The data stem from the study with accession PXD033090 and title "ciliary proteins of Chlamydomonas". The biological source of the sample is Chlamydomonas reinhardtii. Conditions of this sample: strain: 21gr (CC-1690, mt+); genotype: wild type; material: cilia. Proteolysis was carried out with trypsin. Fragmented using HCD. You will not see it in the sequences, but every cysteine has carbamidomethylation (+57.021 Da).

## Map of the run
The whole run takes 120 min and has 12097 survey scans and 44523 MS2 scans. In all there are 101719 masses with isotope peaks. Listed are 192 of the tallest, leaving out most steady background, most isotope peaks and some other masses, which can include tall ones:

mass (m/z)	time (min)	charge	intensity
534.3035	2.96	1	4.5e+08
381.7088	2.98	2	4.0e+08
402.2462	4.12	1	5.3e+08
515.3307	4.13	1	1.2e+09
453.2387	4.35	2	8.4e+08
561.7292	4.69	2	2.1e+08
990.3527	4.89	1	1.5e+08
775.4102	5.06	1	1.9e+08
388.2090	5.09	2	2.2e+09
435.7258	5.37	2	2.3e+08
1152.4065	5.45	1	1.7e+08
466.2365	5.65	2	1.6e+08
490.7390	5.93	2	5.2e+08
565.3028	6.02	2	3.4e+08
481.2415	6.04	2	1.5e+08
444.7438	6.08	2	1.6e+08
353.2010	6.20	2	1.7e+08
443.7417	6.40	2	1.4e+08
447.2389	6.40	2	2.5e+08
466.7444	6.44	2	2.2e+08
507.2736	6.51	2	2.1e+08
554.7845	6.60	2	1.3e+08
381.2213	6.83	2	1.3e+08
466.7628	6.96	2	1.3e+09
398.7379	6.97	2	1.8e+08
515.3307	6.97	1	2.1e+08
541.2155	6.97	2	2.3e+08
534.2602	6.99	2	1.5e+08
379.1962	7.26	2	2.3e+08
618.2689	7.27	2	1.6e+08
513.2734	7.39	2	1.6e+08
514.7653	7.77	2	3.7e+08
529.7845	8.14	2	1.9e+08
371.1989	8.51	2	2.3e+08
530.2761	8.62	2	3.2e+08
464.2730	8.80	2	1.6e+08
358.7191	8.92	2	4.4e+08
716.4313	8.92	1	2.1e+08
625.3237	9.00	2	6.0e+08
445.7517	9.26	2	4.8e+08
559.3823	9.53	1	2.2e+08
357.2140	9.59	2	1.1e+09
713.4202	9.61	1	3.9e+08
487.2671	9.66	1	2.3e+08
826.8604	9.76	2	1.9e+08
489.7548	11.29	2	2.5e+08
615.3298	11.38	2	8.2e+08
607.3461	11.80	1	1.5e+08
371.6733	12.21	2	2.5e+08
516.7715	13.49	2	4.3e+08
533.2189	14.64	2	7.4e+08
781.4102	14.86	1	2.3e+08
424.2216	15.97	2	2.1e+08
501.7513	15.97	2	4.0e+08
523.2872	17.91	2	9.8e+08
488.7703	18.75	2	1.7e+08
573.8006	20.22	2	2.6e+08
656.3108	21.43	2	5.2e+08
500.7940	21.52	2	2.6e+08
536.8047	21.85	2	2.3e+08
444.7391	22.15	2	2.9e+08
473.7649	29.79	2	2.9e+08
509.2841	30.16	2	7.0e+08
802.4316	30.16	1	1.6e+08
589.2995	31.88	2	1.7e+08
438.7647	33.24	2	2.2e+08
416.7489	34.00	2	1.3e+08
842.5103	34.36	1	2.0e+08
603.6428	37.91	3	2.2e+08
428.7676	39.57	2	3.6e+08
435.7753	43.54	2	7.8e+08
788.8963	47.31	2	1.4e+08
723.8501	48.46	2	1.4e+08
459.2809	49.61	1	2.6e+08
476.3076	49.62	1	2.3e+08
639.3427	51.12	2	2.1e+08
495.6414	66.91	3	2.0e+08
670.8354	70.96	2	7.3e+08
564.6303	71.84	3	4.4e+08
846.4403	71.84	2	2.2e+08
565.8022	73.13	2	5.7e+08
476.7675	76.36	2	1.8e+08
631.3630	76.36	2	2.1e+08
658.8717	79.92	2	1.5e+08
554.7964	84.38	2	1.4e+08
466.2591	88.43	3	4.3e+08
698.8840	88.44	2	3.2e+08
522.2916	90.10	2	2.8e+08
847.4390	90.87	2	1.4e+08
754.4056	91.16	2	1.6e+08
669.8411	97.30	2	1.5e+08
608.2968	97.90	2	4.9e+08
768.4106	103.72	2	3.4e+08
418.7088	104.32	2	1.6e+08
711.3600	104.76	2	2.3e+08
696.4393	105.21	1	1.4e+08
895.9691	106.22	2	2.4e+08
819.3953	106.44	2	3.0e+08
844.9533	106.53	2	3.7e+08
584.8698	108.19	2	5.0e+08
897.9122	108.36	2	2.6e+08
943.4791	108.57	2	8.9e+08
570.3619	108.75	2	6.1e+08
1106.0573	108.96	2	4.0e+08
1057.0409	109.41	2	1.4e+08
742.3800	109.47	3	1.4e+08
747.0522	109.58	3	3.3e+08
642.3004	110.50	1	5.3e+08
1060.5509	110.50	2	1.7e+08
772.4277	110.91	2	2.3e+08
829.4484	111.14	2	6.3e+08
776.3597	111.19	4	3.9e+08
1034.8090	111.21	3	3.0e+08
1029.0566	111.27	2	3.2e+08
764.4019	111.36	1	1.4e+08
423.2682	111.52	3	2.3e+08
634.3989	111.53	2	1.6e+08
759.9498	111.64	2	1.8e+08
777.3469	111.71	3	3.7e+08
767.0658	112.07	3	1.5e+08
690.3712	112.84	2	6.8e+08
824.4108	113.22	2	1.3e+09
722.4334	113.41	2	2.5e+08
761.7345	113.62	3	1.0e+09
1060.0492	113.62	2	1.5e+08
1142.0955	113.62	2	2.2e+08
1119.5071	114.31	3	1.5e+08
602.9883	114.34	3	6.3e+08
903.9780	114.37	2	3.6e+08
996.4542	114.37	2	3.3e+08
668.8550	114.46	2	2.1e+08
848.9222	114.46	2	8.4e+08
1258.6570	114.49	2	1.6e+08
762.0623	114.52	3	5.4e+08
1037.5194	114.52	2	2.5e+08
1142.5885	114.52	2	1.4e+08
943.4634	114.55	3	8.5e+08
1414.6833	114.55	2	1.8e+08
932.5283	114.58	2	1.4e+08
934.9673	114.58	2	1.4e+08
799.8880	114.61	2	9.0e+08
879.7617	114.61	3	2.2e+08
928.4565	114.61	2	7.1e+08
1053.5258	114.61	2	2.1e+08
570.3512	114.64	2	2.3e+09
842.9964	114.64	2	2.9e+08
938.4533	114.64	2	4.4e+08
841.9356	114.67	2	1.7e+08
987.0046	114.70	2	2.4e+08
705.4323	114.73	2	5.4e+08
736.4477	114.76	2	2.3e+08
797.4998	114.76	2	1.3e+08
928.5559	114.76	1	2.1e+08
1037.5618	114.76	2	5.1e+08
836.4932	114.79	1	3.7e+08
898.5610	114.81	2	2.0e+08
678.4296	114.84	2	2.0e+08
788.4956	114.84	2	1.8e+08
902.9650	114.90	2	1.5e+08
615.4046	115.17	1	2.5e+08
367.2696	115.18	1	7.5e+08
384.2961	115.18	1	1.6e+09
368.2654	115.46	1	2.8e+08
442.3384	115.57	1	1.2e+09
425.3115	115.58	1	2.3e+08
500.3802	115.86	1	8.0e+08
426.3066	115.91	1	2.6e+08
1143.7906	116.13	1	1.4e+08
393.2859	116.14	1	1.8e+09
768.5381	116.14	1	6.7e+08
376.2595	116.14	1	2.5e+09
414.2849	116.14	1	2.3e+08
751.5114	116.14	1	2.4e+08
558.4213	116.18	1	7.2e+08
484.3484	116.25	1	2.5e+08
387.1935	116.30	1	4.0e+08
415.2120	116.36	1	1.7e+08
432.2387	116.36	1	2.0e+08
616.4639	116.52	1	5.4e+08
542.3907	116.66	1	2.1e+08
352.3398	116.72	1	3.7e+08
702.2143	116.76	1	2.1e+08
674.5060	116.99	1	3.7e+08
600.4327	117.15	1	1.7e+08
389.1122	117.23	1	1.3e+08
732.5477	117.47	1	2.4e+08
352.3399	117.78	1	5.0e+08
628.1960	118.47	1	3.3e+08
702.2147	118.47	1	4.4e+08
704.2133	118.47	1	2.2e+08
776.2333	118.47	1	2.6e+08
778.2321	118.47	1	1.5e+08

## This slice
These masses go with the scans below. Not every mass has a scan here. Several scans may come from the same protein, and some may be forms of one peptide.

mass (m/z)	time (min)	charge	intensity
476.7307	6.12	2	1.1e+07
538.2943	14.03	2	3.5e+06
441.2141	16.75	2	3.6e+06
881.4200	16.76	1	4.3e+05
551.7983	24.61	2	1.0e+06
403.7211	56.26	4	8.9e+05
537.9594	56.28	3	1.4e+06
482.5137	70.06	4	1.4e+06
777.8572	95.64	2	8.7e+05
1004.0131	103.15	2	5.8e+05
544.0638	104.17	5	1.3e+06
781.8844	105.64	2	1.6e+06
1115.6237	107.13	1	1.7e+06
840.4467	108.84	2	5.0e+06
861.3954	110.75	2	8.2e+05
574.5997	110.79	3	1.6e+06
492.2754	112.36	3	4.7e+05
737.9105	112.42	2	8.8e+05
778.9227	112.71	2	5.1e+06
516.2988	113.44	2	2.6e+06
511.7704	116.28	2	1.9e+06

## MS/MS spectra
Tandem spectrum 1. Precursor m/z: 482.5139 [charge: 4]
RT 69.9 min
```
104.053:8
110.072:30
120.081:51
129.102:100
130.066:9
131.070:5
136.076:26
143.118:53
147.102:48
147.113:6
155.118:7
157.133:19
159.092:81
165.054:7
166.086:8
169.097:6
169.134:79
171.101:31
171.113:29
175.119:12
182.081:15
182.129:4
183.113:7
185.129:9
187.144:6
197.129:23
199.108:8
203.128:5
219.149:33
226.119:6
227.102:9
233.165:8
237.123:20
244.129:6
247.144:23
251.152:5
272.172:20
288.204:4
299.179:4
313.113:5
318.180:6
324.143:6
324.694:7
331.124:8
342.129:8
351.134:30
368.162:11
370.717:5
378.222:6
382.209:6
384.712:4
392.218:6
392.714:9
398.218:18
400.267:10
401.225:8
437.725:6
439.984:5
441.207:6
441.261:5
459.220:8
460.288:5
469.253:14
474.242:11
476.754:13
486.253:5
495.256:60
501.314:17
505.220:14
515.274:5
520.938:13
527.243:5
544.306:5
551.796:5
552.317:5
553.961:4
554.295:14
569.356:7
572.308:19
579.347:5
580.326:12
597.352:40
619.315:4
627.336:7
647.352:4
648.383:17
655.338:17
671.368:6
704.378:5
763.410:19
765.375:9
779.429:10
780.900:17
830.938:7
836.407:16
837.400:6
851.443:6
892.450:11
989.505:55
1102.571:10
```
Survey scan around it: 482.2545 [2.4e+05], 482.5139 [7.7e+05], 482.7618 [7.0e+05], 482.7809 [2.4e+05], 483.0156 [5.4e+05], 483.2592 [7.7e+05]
Assignment: VAPVGGTDKLPEDFTKPR, probability 0.99
Matched peaks: 175.119 (y1) | 272.172 (y2) | 400.267 (y3) | 501.314 (y4) | 648.383 (y5) | 324.694 (y5 2+) | 763.410 (y6) | 382.209 (y6 2+) | 892.450 (y7) | 989.505 (y8) | 495.256 (y8 2+) | 551.796 (y9 2+) | 780.900 (y14 2+) | 520.938 (y14 3+) | 553.961 (y15 3+) | 439.984 (y16 4+) | 171.113 (b2) | 437.725 (y7-H2O 2+) | 486.253 (y8-H2O 2+) | 143.118 (a2) | 331.124 (internal-GGTD) | 342.129 (internal-PED) | 527.243 (internal-PVGGTD) | 120.081 (immonium F)

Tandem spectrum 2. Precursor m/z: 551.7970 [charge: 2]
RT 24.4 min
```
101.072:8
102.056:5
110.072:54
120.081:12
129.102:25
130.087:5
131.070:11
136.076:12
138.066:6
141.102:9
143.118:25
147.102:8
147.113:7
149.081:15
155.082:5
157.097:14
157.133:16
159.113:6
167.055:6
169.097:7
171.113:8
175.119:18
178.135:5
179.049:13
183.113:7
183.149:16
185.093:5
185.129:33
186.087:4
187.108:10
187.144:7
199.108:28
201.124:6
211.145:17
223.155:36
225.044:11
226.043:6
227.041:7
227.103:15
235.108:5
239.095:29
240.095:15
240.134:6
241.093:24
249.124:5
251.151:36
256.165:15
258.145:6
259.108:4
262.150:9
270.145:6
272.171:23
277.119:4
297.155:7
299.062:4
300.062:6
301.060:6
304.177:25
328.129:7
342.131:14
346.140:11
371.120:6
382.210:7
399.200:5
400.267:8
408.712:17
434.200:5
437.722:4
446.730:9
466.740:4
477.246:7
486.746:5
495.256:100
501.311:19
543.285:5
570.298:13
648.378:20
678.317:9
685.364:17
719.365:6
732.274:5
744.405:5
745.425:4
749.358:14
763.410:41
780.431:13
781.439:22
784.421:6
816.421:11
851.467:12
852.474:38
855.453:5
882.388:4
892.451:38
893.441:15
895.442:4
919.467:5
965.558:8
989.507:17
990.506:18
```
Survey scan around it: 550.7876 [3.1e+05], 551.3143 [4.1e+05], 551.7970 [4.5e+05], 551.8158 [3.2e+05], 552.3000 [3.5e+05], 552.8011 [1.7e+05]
Compared with scan 1, the neutral mass is about 824.45 Da lighter. Shared peaks include that scan's y3, y4, y5, y6, y6 2+, y7, y8 and y8 2+.
Assignment: LPEDFTKPR, probability 0.99
Matched peaks: 175.119 (y1) | 272.171 (y2) | 400.267 (y3) | 501.311 (y4) | 648.378 (y5) | 763.410 (y6) | 382.210 (y6 2+) | 892.451 (y7) | 446.730 (y7 2+) | 989.507 (y8) | 495.256 (y8 2+) | 211.145 (b2) | 437.722 (y7-H2O 2+) | 486.746 (y8-NH3 2+) | 183.149 (a2) | 543.285 (precursor-NH3 2+) | 342.131 (internal-PED) | 102.056 (immonium E) | 120.081 (immonium F) | 990.506 (y8 M+1)

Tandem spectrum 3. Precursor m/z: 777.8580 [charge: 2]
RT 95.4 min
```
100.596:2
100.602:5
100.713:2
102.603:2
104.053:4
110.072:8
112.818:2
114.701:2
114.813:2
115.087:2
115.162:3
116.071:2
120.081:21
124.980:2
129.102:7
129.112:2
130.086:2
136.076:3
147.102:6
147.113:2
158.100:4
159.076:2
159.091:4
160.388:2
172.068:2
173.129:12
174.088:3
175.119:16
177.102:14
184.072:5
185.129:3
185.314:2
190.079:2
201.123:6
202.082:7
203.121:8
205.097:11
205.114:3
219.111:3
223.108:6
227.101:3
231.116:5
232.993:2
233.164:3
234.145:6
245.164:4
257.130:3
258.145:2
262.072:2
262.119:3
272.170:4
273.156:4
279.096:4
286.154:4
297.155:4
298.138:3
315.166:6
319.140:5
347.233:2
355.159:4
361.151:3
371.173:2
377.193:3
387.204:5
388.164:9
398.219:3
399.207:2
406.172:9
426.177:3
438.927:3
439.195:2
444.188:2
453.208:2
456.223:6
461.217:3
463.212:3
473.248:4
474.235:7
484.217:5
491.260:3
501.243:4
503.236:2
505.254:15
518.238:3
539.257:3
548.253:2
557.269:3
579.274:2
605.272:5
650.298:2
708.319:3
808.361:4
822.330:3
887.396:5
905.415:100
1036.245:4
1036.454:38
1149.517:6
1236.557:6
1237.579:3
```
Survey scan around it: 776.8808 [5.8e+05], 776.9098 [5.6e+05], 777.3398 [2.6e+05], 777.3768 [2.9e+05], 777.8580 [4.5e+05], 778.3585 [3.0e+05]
Assignment: GFNSLMPTSDQAMR, probability 0.99
Matched peaks: 175.119 (y1) | 377.193 (y3) | 505.254 (y4) | 808.361 (y7) | 905.415 (y8) | 453.208 (y8 2+) | 1036.454 (y9) | 1236.557 (y11) | 205.097 (b2) | 319.140 (b3) | 406.172 (b4) | 650.298 (b6) | 887.396 (y8-H2O) | 388.164 (b4-H2O) | 501.243 (b5-H2O) | 177.102 (a2) | 173.129 (internal-SL-CO) | 174.088 (internal-NS-CO) | 184.072 (internal-NS-H2O) | 201.123 (internal-SL) | 202.082 (internal-NS) | 262.119 (internal-FN) | 297.155 (internal-NSL-H2O) | 315.166 (internal-NSL) | 104.053 (immonium M) | 120.081 (immonium F) | 129.112 (immonium R)

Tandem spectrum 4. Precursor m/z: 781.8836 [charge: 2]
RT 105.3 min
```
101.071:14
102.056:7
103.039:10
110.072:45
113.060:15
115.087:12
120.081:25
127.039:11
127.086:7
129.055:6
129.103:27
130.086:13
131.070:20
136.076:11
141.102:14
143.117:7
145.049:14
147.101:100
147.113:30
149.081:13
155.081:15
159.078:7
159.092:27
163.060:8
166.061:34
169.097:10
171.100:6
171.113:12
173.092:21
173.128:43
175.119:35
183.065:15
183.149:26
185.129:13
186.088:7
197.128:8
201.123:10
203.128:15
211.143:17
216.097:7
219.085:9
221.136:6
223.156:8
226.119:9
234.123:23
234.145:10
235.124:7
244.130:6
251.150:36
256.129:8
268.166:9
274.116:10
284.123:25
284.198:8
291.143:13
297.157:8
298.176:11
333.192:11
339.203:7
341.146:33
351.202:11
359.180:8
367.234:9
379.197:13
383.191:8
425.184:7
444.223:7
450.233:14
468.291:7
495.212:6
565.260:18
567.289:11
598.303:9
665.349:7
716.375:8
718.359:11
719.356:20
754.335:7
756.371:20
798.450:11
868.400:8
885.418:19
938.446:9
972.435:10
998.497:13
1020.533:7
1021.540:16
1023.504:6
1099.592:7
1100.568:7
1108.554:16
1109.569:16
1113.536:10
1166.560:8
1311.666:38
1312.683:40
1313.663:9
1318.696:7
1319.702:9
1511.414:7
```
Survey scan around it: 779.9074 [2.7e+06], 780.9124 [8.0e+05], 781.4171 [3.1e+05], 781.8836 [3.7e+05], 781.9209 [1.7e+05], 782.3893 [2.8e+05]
Assignment: [-17.0265]-QLGPADLEGTHQWK, probability 0.99
Matched peaks: 147.113 (y1) | 333.192 (y2) | 598.303 (y4) | 756.371 (y6) | 885.418 (y7) | 998.497 (y8) | 1113.536 (y9) | 379.197 (b4) | 450.233 (b5) | 565.260 (b6) | 129.103 (y1-H2O) | 130.086 (y1-NH3) | 444.223 (y3-NH3) | 868.400 (y7-NH3) | 1166.560 (y10-H2O) | 197.128 (a2) | 351.202 (a4) | 101.071 (immonium Q) | 102.056 (immonium E) | 110.072 (immonium H) | 159.092 (immonium W)

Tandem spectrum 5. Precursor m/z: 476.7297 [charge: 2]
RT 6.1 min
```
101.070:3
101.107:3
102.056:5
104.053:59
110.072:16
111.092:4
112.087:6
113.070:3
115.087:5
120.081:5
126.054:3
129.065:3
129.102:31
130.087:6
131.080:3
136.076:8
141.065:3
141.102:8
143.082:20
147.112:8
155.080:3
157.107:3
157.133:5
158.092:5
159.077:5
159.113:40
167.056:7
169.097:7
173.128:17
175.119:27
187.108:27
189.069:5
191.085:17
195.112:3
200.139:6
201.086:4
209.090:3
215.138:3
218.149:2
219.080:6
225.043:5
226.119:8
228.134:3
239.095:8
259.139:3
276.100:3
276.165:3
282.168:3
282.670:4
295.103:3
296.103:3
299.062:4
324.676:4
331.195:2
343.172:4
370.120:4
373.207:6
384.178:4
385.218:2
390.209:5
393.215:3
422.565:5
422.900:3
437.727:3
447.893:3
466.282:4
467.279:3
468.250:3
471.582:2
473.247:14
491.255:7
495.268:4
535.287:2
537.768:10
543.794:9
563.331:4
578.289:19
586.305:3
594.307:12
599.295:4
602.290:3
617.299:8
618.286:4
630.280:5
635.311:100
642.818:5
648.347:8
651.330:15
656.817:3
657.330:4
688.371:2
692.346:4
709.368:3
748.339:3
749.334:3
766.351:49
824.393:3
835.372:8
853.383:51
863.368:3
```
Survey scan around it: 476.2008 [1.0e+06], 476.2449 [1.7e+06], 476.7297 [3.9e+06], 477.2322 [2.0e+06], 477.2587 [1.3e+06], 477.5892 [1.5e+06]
Assignment: VSMGSTNTR, probability 0.99
Matched peaks: 175.119 (y1) | 276.165 (y2) | 390.209 (y3) | 491.255 (y4) | 578.289 (y5) | 635.311 (y6) | 766.351 (y7) | 853.383 (y8) | 187.108 (b2) | 157.107 (y1-H2O) | 158.092 (y1-NH3) | 259.139 (y2-NH3) | 473.247 (y4-H2O) | 617.299 (y6-H2O) | 618.286 (y6-NH3) | 748.339 (y7-H2O) | 835.372 (y8-H2O) | 169.097 (b2-H2O) | 159.113 (a2) | 189.069 (internal-MG) | 191.085 (internal-SM-CO) | 219.080 (internal-SM) | 276.100 (internal-SMG) | 104.053 (immonium M) | 112.087 (immonium R-NH3)

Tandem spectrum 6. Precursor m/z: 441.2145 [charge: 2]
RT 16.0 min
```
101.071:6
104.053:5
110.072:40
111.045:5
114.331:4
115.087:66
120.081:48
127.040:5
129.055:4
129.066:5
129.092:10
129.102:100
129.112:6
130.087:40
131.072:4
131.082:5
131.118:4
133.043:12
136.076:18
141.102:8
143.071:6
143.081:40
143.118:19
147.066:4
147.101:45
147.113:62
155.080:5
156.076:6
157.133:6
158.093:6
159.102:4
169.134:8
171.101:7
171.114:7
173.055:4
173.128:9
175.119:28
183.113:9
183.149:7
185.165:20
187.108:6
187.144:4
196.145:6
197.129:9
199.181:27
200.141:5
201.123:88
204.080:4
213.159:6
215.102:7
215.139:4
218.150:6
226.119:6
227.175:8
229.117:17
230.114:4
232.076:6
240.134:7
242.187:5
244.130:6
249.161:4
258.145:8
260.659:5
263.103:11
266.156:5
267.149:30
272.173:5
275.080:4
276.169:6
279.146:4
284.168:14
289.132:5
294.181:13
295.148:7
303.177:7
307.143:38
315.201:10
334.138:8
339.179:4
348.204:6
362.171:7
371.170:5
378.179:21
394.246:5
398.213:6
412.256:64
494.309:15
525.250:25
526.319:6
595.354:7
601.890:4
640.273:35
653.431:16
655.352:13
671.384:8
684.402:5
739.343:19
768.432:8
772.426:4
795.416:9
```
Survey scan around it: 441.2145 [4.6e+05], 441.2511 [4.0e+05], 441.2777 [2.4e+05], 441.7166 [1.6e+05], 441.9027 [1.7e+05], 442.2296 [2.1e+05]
Assignment: AAVDFACK, probability 0.99
Matched peaks: 147.113 (y1) | 307.143 (y2) | 378.179 (y3) | 525.250 (y4) | 640.273 (y5) | 739.343 (y6) | 143.081 (b2) | 129.102 (y1-H2O) | 130.087 (y1-NH3) | 289.132 (y2-H2O) | 115.087 (a2) | 334.138 (internal-DFA) | 362.171 (internal-VDF) | 120.081 (immonium F) | 133.043 (immonium C(cam))

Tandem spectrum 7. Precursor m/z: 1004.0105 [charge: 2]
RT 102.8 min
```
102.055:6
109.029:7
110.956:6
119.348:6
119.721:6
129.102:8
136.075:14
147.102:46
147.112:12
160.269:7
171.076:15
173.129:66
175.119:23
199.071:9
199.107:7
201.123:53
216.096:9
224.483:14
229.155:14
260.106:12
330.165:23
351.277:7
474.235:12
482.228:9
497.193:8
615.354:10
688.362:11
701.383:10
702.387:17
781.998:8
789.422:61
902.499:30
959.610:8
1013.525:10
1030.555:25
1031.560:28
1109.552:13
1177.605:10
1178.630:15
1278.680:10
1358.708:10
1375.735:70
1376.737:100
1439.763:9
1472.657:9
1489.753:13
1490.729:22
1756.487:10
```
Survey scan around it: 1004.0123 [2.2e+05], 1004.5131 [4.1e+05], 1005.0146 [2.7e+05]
Assignment: TVESTNPTFQISSGGGGVIR, probability 0.99
Matched peaks: 175.119 (y1) | 615.354 (y7) | 702.387 (y8) | 789.422 (y9) | 902.499 (y10) | 1030.555 (y11) | 1278.680 (y13) | 1375.735 (y14) | 688.362 (y14 2+) | 1489.753 (y15) | 201.123 (b2) | 330.165 (b3) | 1013.525 (y11-NH3) | 1358.708 (y14-NH3) | 173.129 (a2) | 199.107 (internal-PT) | 216.096 (internal-TN) | 474.235 (internal-PTFQ) | 102.055 (immonium E) | 1031.560 (y11 M+1) | 1376.737 (y14 M+1)

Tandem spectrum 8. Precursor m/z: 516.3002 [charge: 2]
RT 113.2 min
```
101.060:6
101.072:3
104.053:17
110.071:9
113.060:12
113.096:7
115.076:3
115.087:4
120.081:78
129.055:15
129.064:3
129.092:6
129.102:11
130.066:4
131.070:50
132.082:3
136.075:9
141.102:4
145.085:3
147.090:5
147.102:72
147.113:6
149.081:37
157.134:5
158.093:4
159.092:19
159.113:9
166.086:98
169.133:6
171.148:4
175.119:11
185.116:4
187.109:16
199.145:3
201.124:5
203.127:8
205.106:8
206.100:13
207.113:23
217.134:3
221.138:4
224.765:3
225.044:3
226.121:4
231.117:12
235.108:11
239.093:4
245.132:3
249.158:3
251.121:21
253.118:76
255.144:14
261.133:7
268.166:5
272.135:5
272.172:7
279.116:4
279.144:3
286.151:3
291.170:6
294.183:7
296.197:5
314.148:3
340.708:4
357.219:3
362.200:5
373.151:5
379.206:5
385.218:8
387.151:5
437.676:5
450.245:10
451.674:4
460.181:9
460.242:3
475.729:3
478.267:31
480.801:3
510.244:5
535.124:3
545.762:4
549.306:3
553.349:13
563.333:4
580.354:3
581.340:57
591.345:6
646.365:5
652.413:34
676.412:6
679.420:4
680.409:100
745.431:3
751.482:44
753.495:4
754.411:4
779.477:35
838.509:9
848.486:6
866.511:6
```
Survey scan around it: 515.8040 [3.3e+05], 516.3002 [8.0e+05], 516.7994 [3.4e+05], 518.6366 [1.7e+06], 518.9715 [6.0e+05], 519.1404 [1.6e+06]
Assignment: DRLPVVVSF, probability 0.98
Matched peaks: 166.086 (y1) | 253.118 (y2) | 272.135 (b2) | 385.218 (b3) | 581.340 (b5) | 291.170 (b5 2+) | 680.409 (b6) | 340.708 (b6 2+) | 779.477 (b7) | 866.511 (b8) | 235.108 (y2-H2O) | 563.333 (b5-H2O) | 553.349 (a5) | 652.413 (a6) | 751.482 (a7) | 838.509 (a8) | 296.197 (internal-PVV) | 120.081 (immonium F)

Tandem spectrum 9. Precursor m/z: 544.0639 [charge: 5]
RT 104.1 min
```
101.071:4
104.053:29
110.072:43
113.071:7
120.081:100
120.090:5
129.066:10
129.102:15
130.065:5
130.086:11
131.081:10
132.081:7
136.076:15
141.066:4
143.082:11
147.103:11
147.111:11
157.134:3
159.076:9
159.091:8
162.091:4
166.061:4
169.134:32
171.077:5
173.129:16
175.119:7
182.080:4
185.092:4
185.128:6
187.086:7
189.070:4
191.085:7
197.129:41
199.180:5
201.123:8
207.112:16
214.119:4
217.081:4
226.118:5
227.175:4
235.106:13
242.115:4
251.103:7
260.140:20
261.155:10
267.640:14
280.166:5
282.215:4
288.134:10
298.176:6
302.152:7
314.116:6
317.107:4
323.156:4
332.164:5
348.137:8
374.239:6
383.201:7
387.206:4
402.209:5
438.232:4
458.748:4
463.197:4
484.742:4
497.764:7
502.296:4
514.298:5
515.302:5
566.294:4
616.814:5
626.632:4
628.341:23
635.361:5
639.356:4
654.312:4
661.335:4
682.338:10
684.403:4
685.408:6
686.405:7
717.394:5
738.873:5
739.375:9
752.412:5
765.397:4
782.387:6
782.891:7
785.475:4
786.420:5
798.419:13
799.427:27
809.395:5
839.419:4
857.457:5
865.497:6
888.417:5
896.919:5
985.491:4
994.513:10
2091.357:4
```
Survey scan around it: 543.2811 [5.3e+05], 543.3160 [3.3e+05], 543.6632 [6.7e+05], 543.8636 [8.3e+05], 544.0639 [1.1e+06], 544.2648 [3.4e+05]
Assignment: FSMPVTGTTDNSLMTHHAFHQLNK selected as M+2, probability 0.99
Matched peaks: 147.111 (y1) | 261.155 (y2) | 131.081 (y2 2+) | 374.239 (y3) | 502.296 (y4) | 639.356 (y5) | 786.420 (y6) | 857.457 (y7) | 994.513 (y8) | 497.764 (y8 2+) | 566.294 (y9 2+) | 616.814 (y10 2+) | 682.338 (y11 2+) | 738.873 (y12 2+) | 782.387 (y13 2+) | 839.419 (y14 2+) | 896.919 (y15 2+) | 235.106 (b2) | 463.197 (b4) | 129.102 (y1-H2O) | 130.086 (y1-NH3) | 888.417 (y15-NH3 2+) | 348.137 (b3-H2O) | 207.112 (a2) | 280.166 (internal-PVT-H2O) | 298.176 (internal-PVT) | 317.107 (internal-DNS) | 332.164 (internal-SLM) | 101.071 (immonium Q) | 104.053 (immonium M) | 110.072 (immonium H) | 120.081 (immonium F) | 739.375 (y12 2+ M+1) | 782.891 (y13 2+ M+1)

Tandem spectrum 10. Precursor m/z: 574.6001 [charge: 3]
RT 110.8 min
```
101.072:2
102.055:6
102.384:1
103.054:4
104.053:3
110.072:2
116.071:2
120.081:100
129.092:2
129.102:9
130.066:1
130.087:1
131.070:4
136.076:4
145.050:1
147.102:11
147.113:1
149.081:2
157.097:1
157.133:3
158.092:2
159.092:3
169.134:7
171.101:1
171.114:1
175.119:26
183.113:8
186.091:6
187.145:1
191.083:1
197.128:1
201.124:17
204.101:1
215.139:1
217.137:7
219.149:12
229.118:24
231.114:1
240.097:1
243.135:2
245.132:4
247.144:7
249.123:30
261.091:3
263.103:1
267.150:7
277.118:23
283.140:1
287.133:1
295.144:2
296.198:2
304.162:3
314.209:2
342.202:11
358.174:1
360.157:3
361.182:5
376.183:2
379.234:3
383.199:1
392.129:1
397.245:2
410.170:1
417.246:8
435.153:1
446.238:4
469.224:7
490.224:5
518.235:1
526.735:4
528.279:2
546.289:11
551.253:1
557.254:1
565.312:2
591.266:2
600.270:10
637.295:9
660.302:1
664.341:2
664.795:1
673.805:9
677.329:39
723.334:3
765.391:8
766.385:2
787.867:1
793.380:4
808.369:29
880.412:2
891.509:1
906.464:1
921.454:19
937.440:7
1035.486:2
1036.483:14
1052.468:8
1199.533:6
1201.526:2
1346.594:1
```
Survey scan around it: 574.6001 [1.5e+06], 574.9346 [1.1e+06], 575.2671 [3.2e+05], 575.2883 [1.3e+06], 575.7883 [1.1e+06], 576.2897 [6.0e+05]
Assignment: FEVFFDGDKFEADR, probability 0.99
Matched peaks: 175.119 (y1) | 361.182 (y3) | 490.224 (y4) | 637.295 (y5) | 765.391 (y6) | 383.199 (y6 2+) | 880.412 (y7) | 937.440 (y8) | 469.224 (y8 2+) | 1052.468 (y9) | 526.735 (y9 2+) | 1199.533 (y10) | 600.270 (y10 2+) | 1346.594 (y11) | 673.805 (y11 2+) | 723.334 (y12 2+) | 787.867 (y13 2+) | 277.118 (b2) | 376.183 (b3) | 158.092 (y1-NH3) | 591.266 (y10-H2O 2+) | 664.795 (y11-H2O 2+) | 358.174 (b3-H2O) | 249.123 (a2) | 201.124 (internal-EV-CO) | 219.149 (internal-VF-CO) | 229.118 (internal-EV) | 247.144 (internal-VF) | 263.103 (internal-FD) | 267.150 (internal-FF-CO) | 295.144 (internal-FF) | 410.170 (internal-FFD) | 435.153 (internal-FDGD) | 102.055 (immonium E) | 120.081 (immonium F)

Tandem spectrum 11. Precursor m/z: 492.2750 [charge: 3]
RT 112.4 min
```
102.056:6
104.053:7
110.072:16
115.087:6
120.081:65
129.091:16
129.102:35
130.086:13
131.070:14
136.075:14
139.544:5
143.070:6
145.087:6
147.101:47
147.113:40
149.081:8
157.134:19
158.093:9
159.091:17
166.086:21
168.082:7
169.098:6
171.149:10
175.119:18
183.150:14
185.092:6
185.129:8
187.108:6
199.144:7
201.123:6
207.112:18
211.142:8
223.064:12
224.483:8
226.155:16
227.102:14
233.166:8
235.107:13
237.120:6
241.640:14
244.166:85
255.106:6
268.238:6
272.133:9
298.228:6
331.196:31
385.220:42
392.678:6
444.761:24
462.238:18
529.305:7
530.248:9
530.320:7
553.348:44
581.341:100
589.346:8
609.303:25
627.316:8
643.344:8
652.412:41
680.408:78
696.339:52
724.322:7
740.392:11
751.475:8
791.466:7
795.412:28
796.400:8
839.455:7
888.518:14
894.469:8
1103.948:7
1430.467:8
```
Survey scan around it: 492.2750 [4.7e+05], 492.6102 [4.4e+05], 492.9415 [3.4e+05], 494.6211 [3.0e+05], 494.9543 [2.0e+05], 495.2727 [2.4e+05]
Against scan 8, this peptide measures about 443.22 Da heavier. The peaks in common include scan 8's b2, b3, b5 and b6. Moved by the same mass: scan 8's y1 to 609.303 (y5 here), y2 to 696.339 (y6 here).
Assignment: DRLPVVVSFMSPK, probability 0.99
Matched peaks: 147.113 (y1) | 244.166 (y2) | 331.196 (y3) | 462.238 (y4) | 609.303 (y5) | 696.339 (y6) | 795.412 (y7) | 894.469 (y8) | 272.133 (b2) | 385.220 (b3) | 241.640 (b4 2+) | 581.341 (b5) | 680.408 (b6) | 129.102 (y1-H2O) | 130.086 (y1-NH3) | 226.155 (y2-H2O) | 255.106 (b2-NH3) | 553.348 (a5) | 652.412 (a6) | 169.098 (internal-VS-H2O) | 171.149 (internal-VV-CO) | 183.150 (internal-LP-CO) | 185.092 (internal-SP) | 187.108 (internal-VS) | 199.144 (internal-VV) | 207.112 (internal-SF-CO) | 211.142 (internal-LP) | 235.107 (internal-SF) | 104.053 (immonium M) | 120.081 (immonium F)

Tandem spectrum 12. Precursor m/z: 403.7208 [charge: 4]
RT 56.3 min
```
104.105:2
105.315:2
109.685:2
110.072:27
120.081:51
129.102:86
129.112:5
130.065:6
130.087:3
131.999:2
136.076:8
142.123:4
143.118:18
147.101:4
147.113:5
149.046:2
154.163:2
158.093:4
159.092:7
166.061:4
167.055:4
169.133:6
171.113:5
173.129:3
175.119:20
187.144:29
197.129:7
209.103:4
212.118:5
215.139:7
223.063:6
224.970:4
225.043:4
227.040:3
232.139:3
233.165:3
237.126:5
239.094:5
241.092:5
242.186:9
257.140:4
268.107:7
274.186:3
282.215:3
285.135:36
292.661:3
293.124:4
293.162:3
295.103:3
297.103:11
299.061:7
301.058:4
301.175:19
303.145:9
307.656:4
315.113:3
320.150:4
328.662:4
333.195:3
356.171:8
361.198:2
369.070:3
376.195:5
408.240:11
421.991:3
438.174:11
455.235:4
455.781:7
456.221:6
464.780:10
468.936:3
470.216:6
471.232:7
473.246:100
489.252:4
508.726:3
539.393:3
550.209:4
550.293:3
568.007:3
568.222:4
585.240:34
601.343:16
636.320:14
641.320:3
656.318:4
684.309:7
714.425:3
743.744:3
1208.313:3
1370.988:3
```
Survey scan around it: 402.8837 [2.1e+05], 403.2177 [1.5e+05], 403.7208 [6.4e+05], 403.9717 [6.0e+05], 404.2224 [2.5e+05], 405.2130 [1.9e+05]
Assignment: FHANDVLTIKPSGGR, probability 0.99
Matched peaks: 175.119 (y1) | 232.139 (y2) | 376.195 (y4) | 473.246 (y5) | 237.126 (y5 2+) | 601.343 (y6) | 301.175 (y6 2+) | 714.425 (y7) | 408.240 (y8 2+) | 464.780 (y9 2+) | 285.135 (b2) | 356.171 (b3) | 470.216 (b4) | 585.240 (b5) | 293.124 (b5 2+) | 684.309 (b6) | 158.093 (y1-NH3) | 455.235 (y5-H2O) | 456.221 (y5-NH3) | 292.661 (y6-NH3 2+) | 455.781 (y9-H2O 2+) | 257.140 (a2) | 656.318 (a6) | 187.144 (internal-LT-CO) | 197.129 (internal-LT-H2O) | 209.103 (internal-HA) | 215.139 (internal-LT) | 242.186 (internal-IK) | 438.174 (internal-HAND) | 110.072 (immonium H) | 120.081 (immonium F) | 129.112 (immonium R)

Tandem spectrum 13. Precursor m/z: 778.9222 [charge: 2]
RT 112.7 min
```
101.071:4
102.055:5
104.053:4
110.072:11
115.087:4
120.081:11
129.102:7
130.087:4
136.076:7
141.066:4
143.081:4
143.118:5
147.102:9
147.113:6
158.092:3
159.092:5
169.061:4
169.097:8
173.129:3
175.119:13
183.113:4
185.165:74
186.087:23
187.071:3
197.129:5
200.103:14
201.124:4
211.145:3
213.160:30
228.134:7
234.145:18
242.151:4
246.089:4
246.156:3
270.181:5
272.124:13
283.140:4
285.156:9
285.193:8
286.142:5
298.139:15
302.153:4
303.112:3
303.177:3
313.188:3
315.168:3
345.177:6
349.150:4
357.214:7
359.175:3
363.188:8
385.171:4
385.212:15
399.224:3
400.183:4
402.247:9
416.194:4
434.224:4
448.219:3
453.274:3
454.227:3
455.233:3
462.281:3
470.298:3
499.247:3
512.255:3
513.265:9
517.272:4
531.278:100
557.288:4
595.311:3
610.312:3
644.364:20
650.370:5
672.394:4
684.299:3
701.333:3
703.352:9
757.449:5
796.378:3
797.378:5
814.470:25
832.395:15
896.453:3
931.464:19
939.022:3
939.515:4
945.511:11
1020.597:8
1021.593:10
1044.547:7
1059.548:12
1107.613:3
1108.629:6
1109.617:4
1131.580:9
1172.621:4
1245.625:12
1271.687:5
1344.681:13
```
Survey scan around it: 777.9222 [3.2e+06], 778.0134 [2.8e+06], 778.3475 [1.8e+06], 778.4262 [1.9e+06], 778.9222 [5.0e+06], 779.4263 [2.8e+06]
Assignment: IVGDLNMGLLPAESK, probability 0.99
Matched peaks: 147.113 (y1) | 234.145 (y2) | 363.188 (y3) | 434.224 (y4) | 531.278 (y5) | 644.364 (y6) | 757.449 (y7) | 814.470 (y8) | 945.511 (y9) | 1059.548 (y10) | 1172.621 (y11) | 1344.681 (y13) | 213.160 (b2) | 270.181 (b3) | 385.212 (b4) | 129.102 (y1-H2O) | 130.087 (y1-NH3) | 345.177 (y3-H2O) | 513.265 (y5-H2O) | 399.224 (y8-NH3 2+) | 595.311 (b6-NH3) | 896.453 (b9-NH3) | 185.165 (a2) | 357.214 (a4) | 169.097 (internal-PA) | 211.145 (internal-LP) | 228.134 (internal-LN) | 246.089 (internal-NM) | 272.124 (internal-VGD) | 286.142 (internal-GDL) | 298.139 (internal-PAE) | 302.153 (internal-MGL) | 303.112 (internal-NMG) | 359.175 (internal-LNM) | 385.171 (internal-PAES) | 400.183 (internal-GDLN) | 416.194 (internal-LNMG) | 102.055 (immonium E) | 104.053 (immonium M)

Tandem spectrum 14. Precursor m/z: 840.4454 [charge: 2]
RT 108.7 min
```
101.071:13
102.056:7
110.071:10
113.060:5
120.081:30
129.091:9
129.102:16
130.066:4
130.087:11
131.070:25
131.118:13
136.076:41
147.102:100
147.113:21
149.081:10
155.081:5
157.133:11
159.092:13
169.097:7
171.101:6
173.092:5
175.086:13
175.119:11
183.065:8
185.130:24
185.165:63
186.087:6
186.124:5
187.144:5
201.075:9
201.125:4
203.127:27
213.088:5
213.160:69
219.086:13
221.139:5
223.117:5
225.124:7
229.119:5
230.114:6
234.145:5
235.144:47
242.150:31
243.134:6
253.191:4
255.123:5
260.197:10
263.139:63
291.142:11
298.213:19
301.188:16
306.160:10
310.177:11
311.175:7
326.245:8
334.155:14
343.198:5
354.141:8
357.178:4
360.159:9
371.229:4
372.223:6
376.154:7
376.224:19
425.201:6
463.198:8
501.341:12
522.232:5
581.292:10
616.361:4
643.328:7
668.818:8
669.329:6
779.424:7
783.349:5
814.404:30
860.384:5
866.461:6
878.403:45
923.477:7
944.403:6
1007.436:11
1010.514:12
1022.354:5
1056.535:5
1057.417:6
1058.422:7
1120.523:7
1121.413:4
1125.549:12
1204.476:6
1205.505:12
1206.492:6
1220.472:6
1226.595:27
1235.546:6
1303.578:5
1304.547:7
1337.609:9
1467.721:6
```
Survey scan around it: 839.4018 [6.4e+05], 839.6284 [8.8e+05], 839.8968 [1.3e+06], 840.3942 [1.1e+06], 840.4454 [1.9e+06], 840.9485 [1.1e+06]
Assignment: IVIQTDSGSYDLQIK, probability 0.99
Matched peaks: 147.113 (y1) | 260.197 (y2) | 501.341 (y4) | 616.361 (y5) | 779.424 (y6) | 866.461 (y7) | 923.477 (y8) | 1010.514 (y9) | 1125.549 (y10) | 1226.595 (y11) | 1467.721 (y13) | 213.160 (b2) | 326.245 (b3) | 129.102 (y1-H2O) | 130.087 (y1-NH3) | 371.229 (y3-NH3) | 1337.609 (y12-NH3) | 668.818 (y12-H2O 2+) | 185.165 (a2) | 343.198 (internal-IQT) | 357.178 (internal-DLQ) | 101.071 (immonium Q) | 136.076 (immonium Y)
Further peaks fit a co-eluting peptide: YVIVFNCSDGVDYK [z=2] - 263.139 (b2) | 310.177 (y2) | 376.224 (b3) | 425.201 (y3) | 581.292 (y5) | 783.349 (y7)

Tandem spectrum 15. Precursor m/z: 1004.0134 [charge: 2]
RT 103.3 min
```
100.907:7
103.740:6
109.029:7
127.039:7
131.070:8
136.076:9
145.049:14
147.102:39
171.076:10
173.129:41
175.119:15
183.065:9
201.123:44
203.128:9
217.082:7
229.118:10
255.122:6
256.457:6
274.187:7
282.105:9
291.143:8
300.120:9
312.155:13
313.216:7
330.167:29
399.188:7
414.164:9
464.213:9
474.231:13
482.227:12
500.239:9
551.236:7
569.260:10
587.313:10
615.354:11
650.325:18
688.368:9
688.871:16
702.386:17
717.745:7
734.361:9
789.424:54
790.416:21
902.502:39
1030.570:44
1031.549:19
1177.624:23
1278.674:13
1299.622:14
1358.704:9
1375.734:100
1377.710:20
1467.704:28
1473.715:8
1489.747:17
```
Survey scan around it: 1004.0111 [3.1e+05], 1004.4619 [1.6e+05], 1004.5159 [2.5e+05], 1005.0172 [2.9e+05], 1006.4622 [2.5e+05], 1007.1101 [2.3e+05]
The same precursor as scan 7. Recurring here: that scan's y8, y9, y10, y11, y13, y14, y14 2+ and y15.
Assignment: TVESTNPTFQISSGGGGVIR, probability 0.99
Matched peaks: 175.119 (y1) | 615.354 (y7) | 702.386 (y8) | 789.424 (y9) | 902.502 (y10) | 1030.570 (y11) | 1177.624 (y12) | 1278.674 (y13) | 1375.734 (y14) | 688.368 (y14 2+) | 1489.747 (y15) | 201.123 (b2) | 330.167 (b3) | 1358.704 (y14-NH3) | 312.155 (b3-H2O) | 399.188 (b4-H2O) | 500.239 (b5-H2O) | 173.129 (a2) | 217.082 (internal-ES) | 229.118 (internal-VE) | 474.231 (internal-PTFQ) | 688.871 (y14 2+ M+1)

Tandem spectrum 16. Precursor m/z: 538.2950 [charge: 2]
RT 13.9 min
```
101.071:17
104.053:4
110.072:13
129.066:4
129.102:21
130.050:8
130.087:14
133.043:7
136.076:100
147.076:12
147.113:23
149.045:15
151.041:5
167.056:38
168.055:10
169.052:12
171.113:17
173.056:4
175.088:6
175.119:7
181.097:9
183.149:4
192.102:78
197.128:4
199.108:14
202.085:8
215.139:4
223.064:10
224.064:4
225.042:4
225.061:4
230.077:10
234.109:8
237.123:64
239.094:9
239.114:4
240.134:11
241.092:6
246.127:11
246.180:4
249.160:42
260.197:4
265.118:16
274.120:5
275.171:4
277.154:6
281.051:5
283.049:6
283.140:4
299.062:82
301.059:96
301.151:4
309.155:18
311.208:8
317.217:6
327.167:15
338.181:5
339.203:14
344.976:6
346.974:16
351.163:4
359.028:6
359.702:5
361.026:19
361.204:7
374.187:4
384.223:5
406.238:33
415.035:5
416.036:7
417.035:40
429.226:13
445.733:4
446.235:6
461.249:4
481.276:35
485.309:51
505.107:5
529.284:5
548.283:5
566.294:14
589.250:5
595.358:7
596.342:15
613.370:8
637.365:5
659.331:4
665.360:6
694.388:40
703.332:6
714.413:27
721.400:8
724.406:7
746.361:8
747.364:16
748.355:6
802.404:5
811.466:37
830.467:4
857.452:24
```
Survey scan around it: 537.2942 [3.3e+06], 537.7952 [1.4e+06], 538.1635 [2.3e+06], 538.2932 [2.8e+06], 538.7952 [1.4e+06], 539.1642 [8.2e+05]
Assignment: YTPTQPAAVK, probability 0.99
Matched peaks: 147.113 (y1) | 246.180 (y2) | 317.217 (y3) | 485.309 (y5) | 613.370 (y6) | 714.413 (y7) | 811.466 (y8) | 406.238 (y8 2+) | 265.118 (b2) | 129.102 (y1-H2O) | 130.087 (y1-NH3) | 596.342 (y6-NH3) | 237.123 (a2) | 529.284 (precursor-H2O 2+) | 240.134 (internal-PAA) | 309.155 (internal-PTQ-H2O) | 327.167 (internal-PTQ) | 339.203 (internal-PAAV) | 566.294 (internal-PTQPAA) | 101.071 (immonium Q) | 136.076 (immonium Y)

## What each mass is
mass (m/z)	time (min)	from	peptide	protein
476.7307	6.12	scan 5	VSMGSTNTR	Calponin-homology (CH) domain-containing protein (A0A2K3CP55)
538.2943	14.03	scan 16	YTPTQPAAVK	Calponin-homology (CH) domain-containing protein (A0A2K3CP55)
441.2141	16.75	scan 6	AAVDFACK	Calponin-homology (CH) domain-containing protein (A0A2K3CP55)
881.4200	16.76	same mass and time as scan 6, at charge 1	AAVDFACK	Calponin-homology (CH) domain-containing protein (A0A2K3CP55)
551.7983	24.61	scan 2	LPEDFTKPR	Calponin-homology (CH) domain-containing protein (A0A2K3CP55)
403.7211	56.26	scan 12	FHANDVLTIKPSGGR	Calponin-homology (CH) domain-containing protein (A0A2K3CP55)
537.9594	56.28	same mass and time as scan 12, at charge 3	FHANDVLTIKPSGGR	Calponin-homology (CH) domain-containing protein (A0A2K3CP55)
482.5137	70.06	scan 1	VAPVGGTDKLPEDFTKPR	Calponin-homology (CH) domain-containing protein (A0A2K3CP55)
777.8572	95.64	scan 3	GFNSLMPTSDQAMR	Calponin-homology (CH) domain-containing protein (A0A2K3CP55)
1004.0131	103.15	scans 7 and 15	TVESTNPTFQISSGGGGVIR	Calponin-homology (CH) domain-containing protein (A0A2K3CP55)
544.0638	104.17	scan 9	FSMPVTGTTDNSLMTHHAFHQLNK selected as M+2	Calponin-homology (CH) domain-containing protein (A0A2K3CP55)
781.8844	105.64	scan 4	[-17.0265]-QLGPADLEGTHQWK	Calponin-homology (CH) domain-containing protein (A0A2K3CP55)
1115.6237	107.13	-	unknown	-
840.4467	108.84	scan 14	IVIQTDSGSYDLQIK	Calponin-homology (CH) domain-containing protein (A0A2K3CP55)
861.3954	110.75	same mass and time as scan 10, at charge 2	FEVFFDGDKFEADR	Calponin-homology (CH) domain-containing protein (A0A2K3CP55)
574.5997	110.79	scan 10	FEVFFDGDKFEADR	Calponin-homology (CH) domain-containing protein (A0A2K3CP55)
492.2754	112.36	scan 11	DRLPVVVSFMSPK	Calponin-homology (CH) domain-containing protein (A0A2K3CP55)
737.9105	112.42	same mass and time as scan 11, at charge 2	DRLPVVVSFMSPK	Calponin-homology (CH) domain-containing protein (A0A2K3CP55)
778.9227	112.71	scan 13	IVGDLNMGLLPAESK	Calponin-homology (CH) domain-containing protein (A0A2K3CP55)
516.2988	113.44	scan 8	DRLPVVVSF	Calponin-homology (CH) domain-containing protein (A0A2K3CP55)
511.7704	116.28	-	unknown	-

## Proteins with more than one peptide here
- Scans 1, 2, 3, 4, 5, 6, 7, 8, 9, 10, 11, 12, 13, 14, 15 and 16: 15 peptides of Calponin-homology (CH) domain-containing protein (CHLRE_17g704300v5, A0A2K3CP55). These scans cover residues 67-80, 87-101, 111-125, 319-342, 479-496, 621-634, 670-678, 796-815, 900-914, 1309-1321, 1339-1362 and 1691-1698 of its 2939 residues.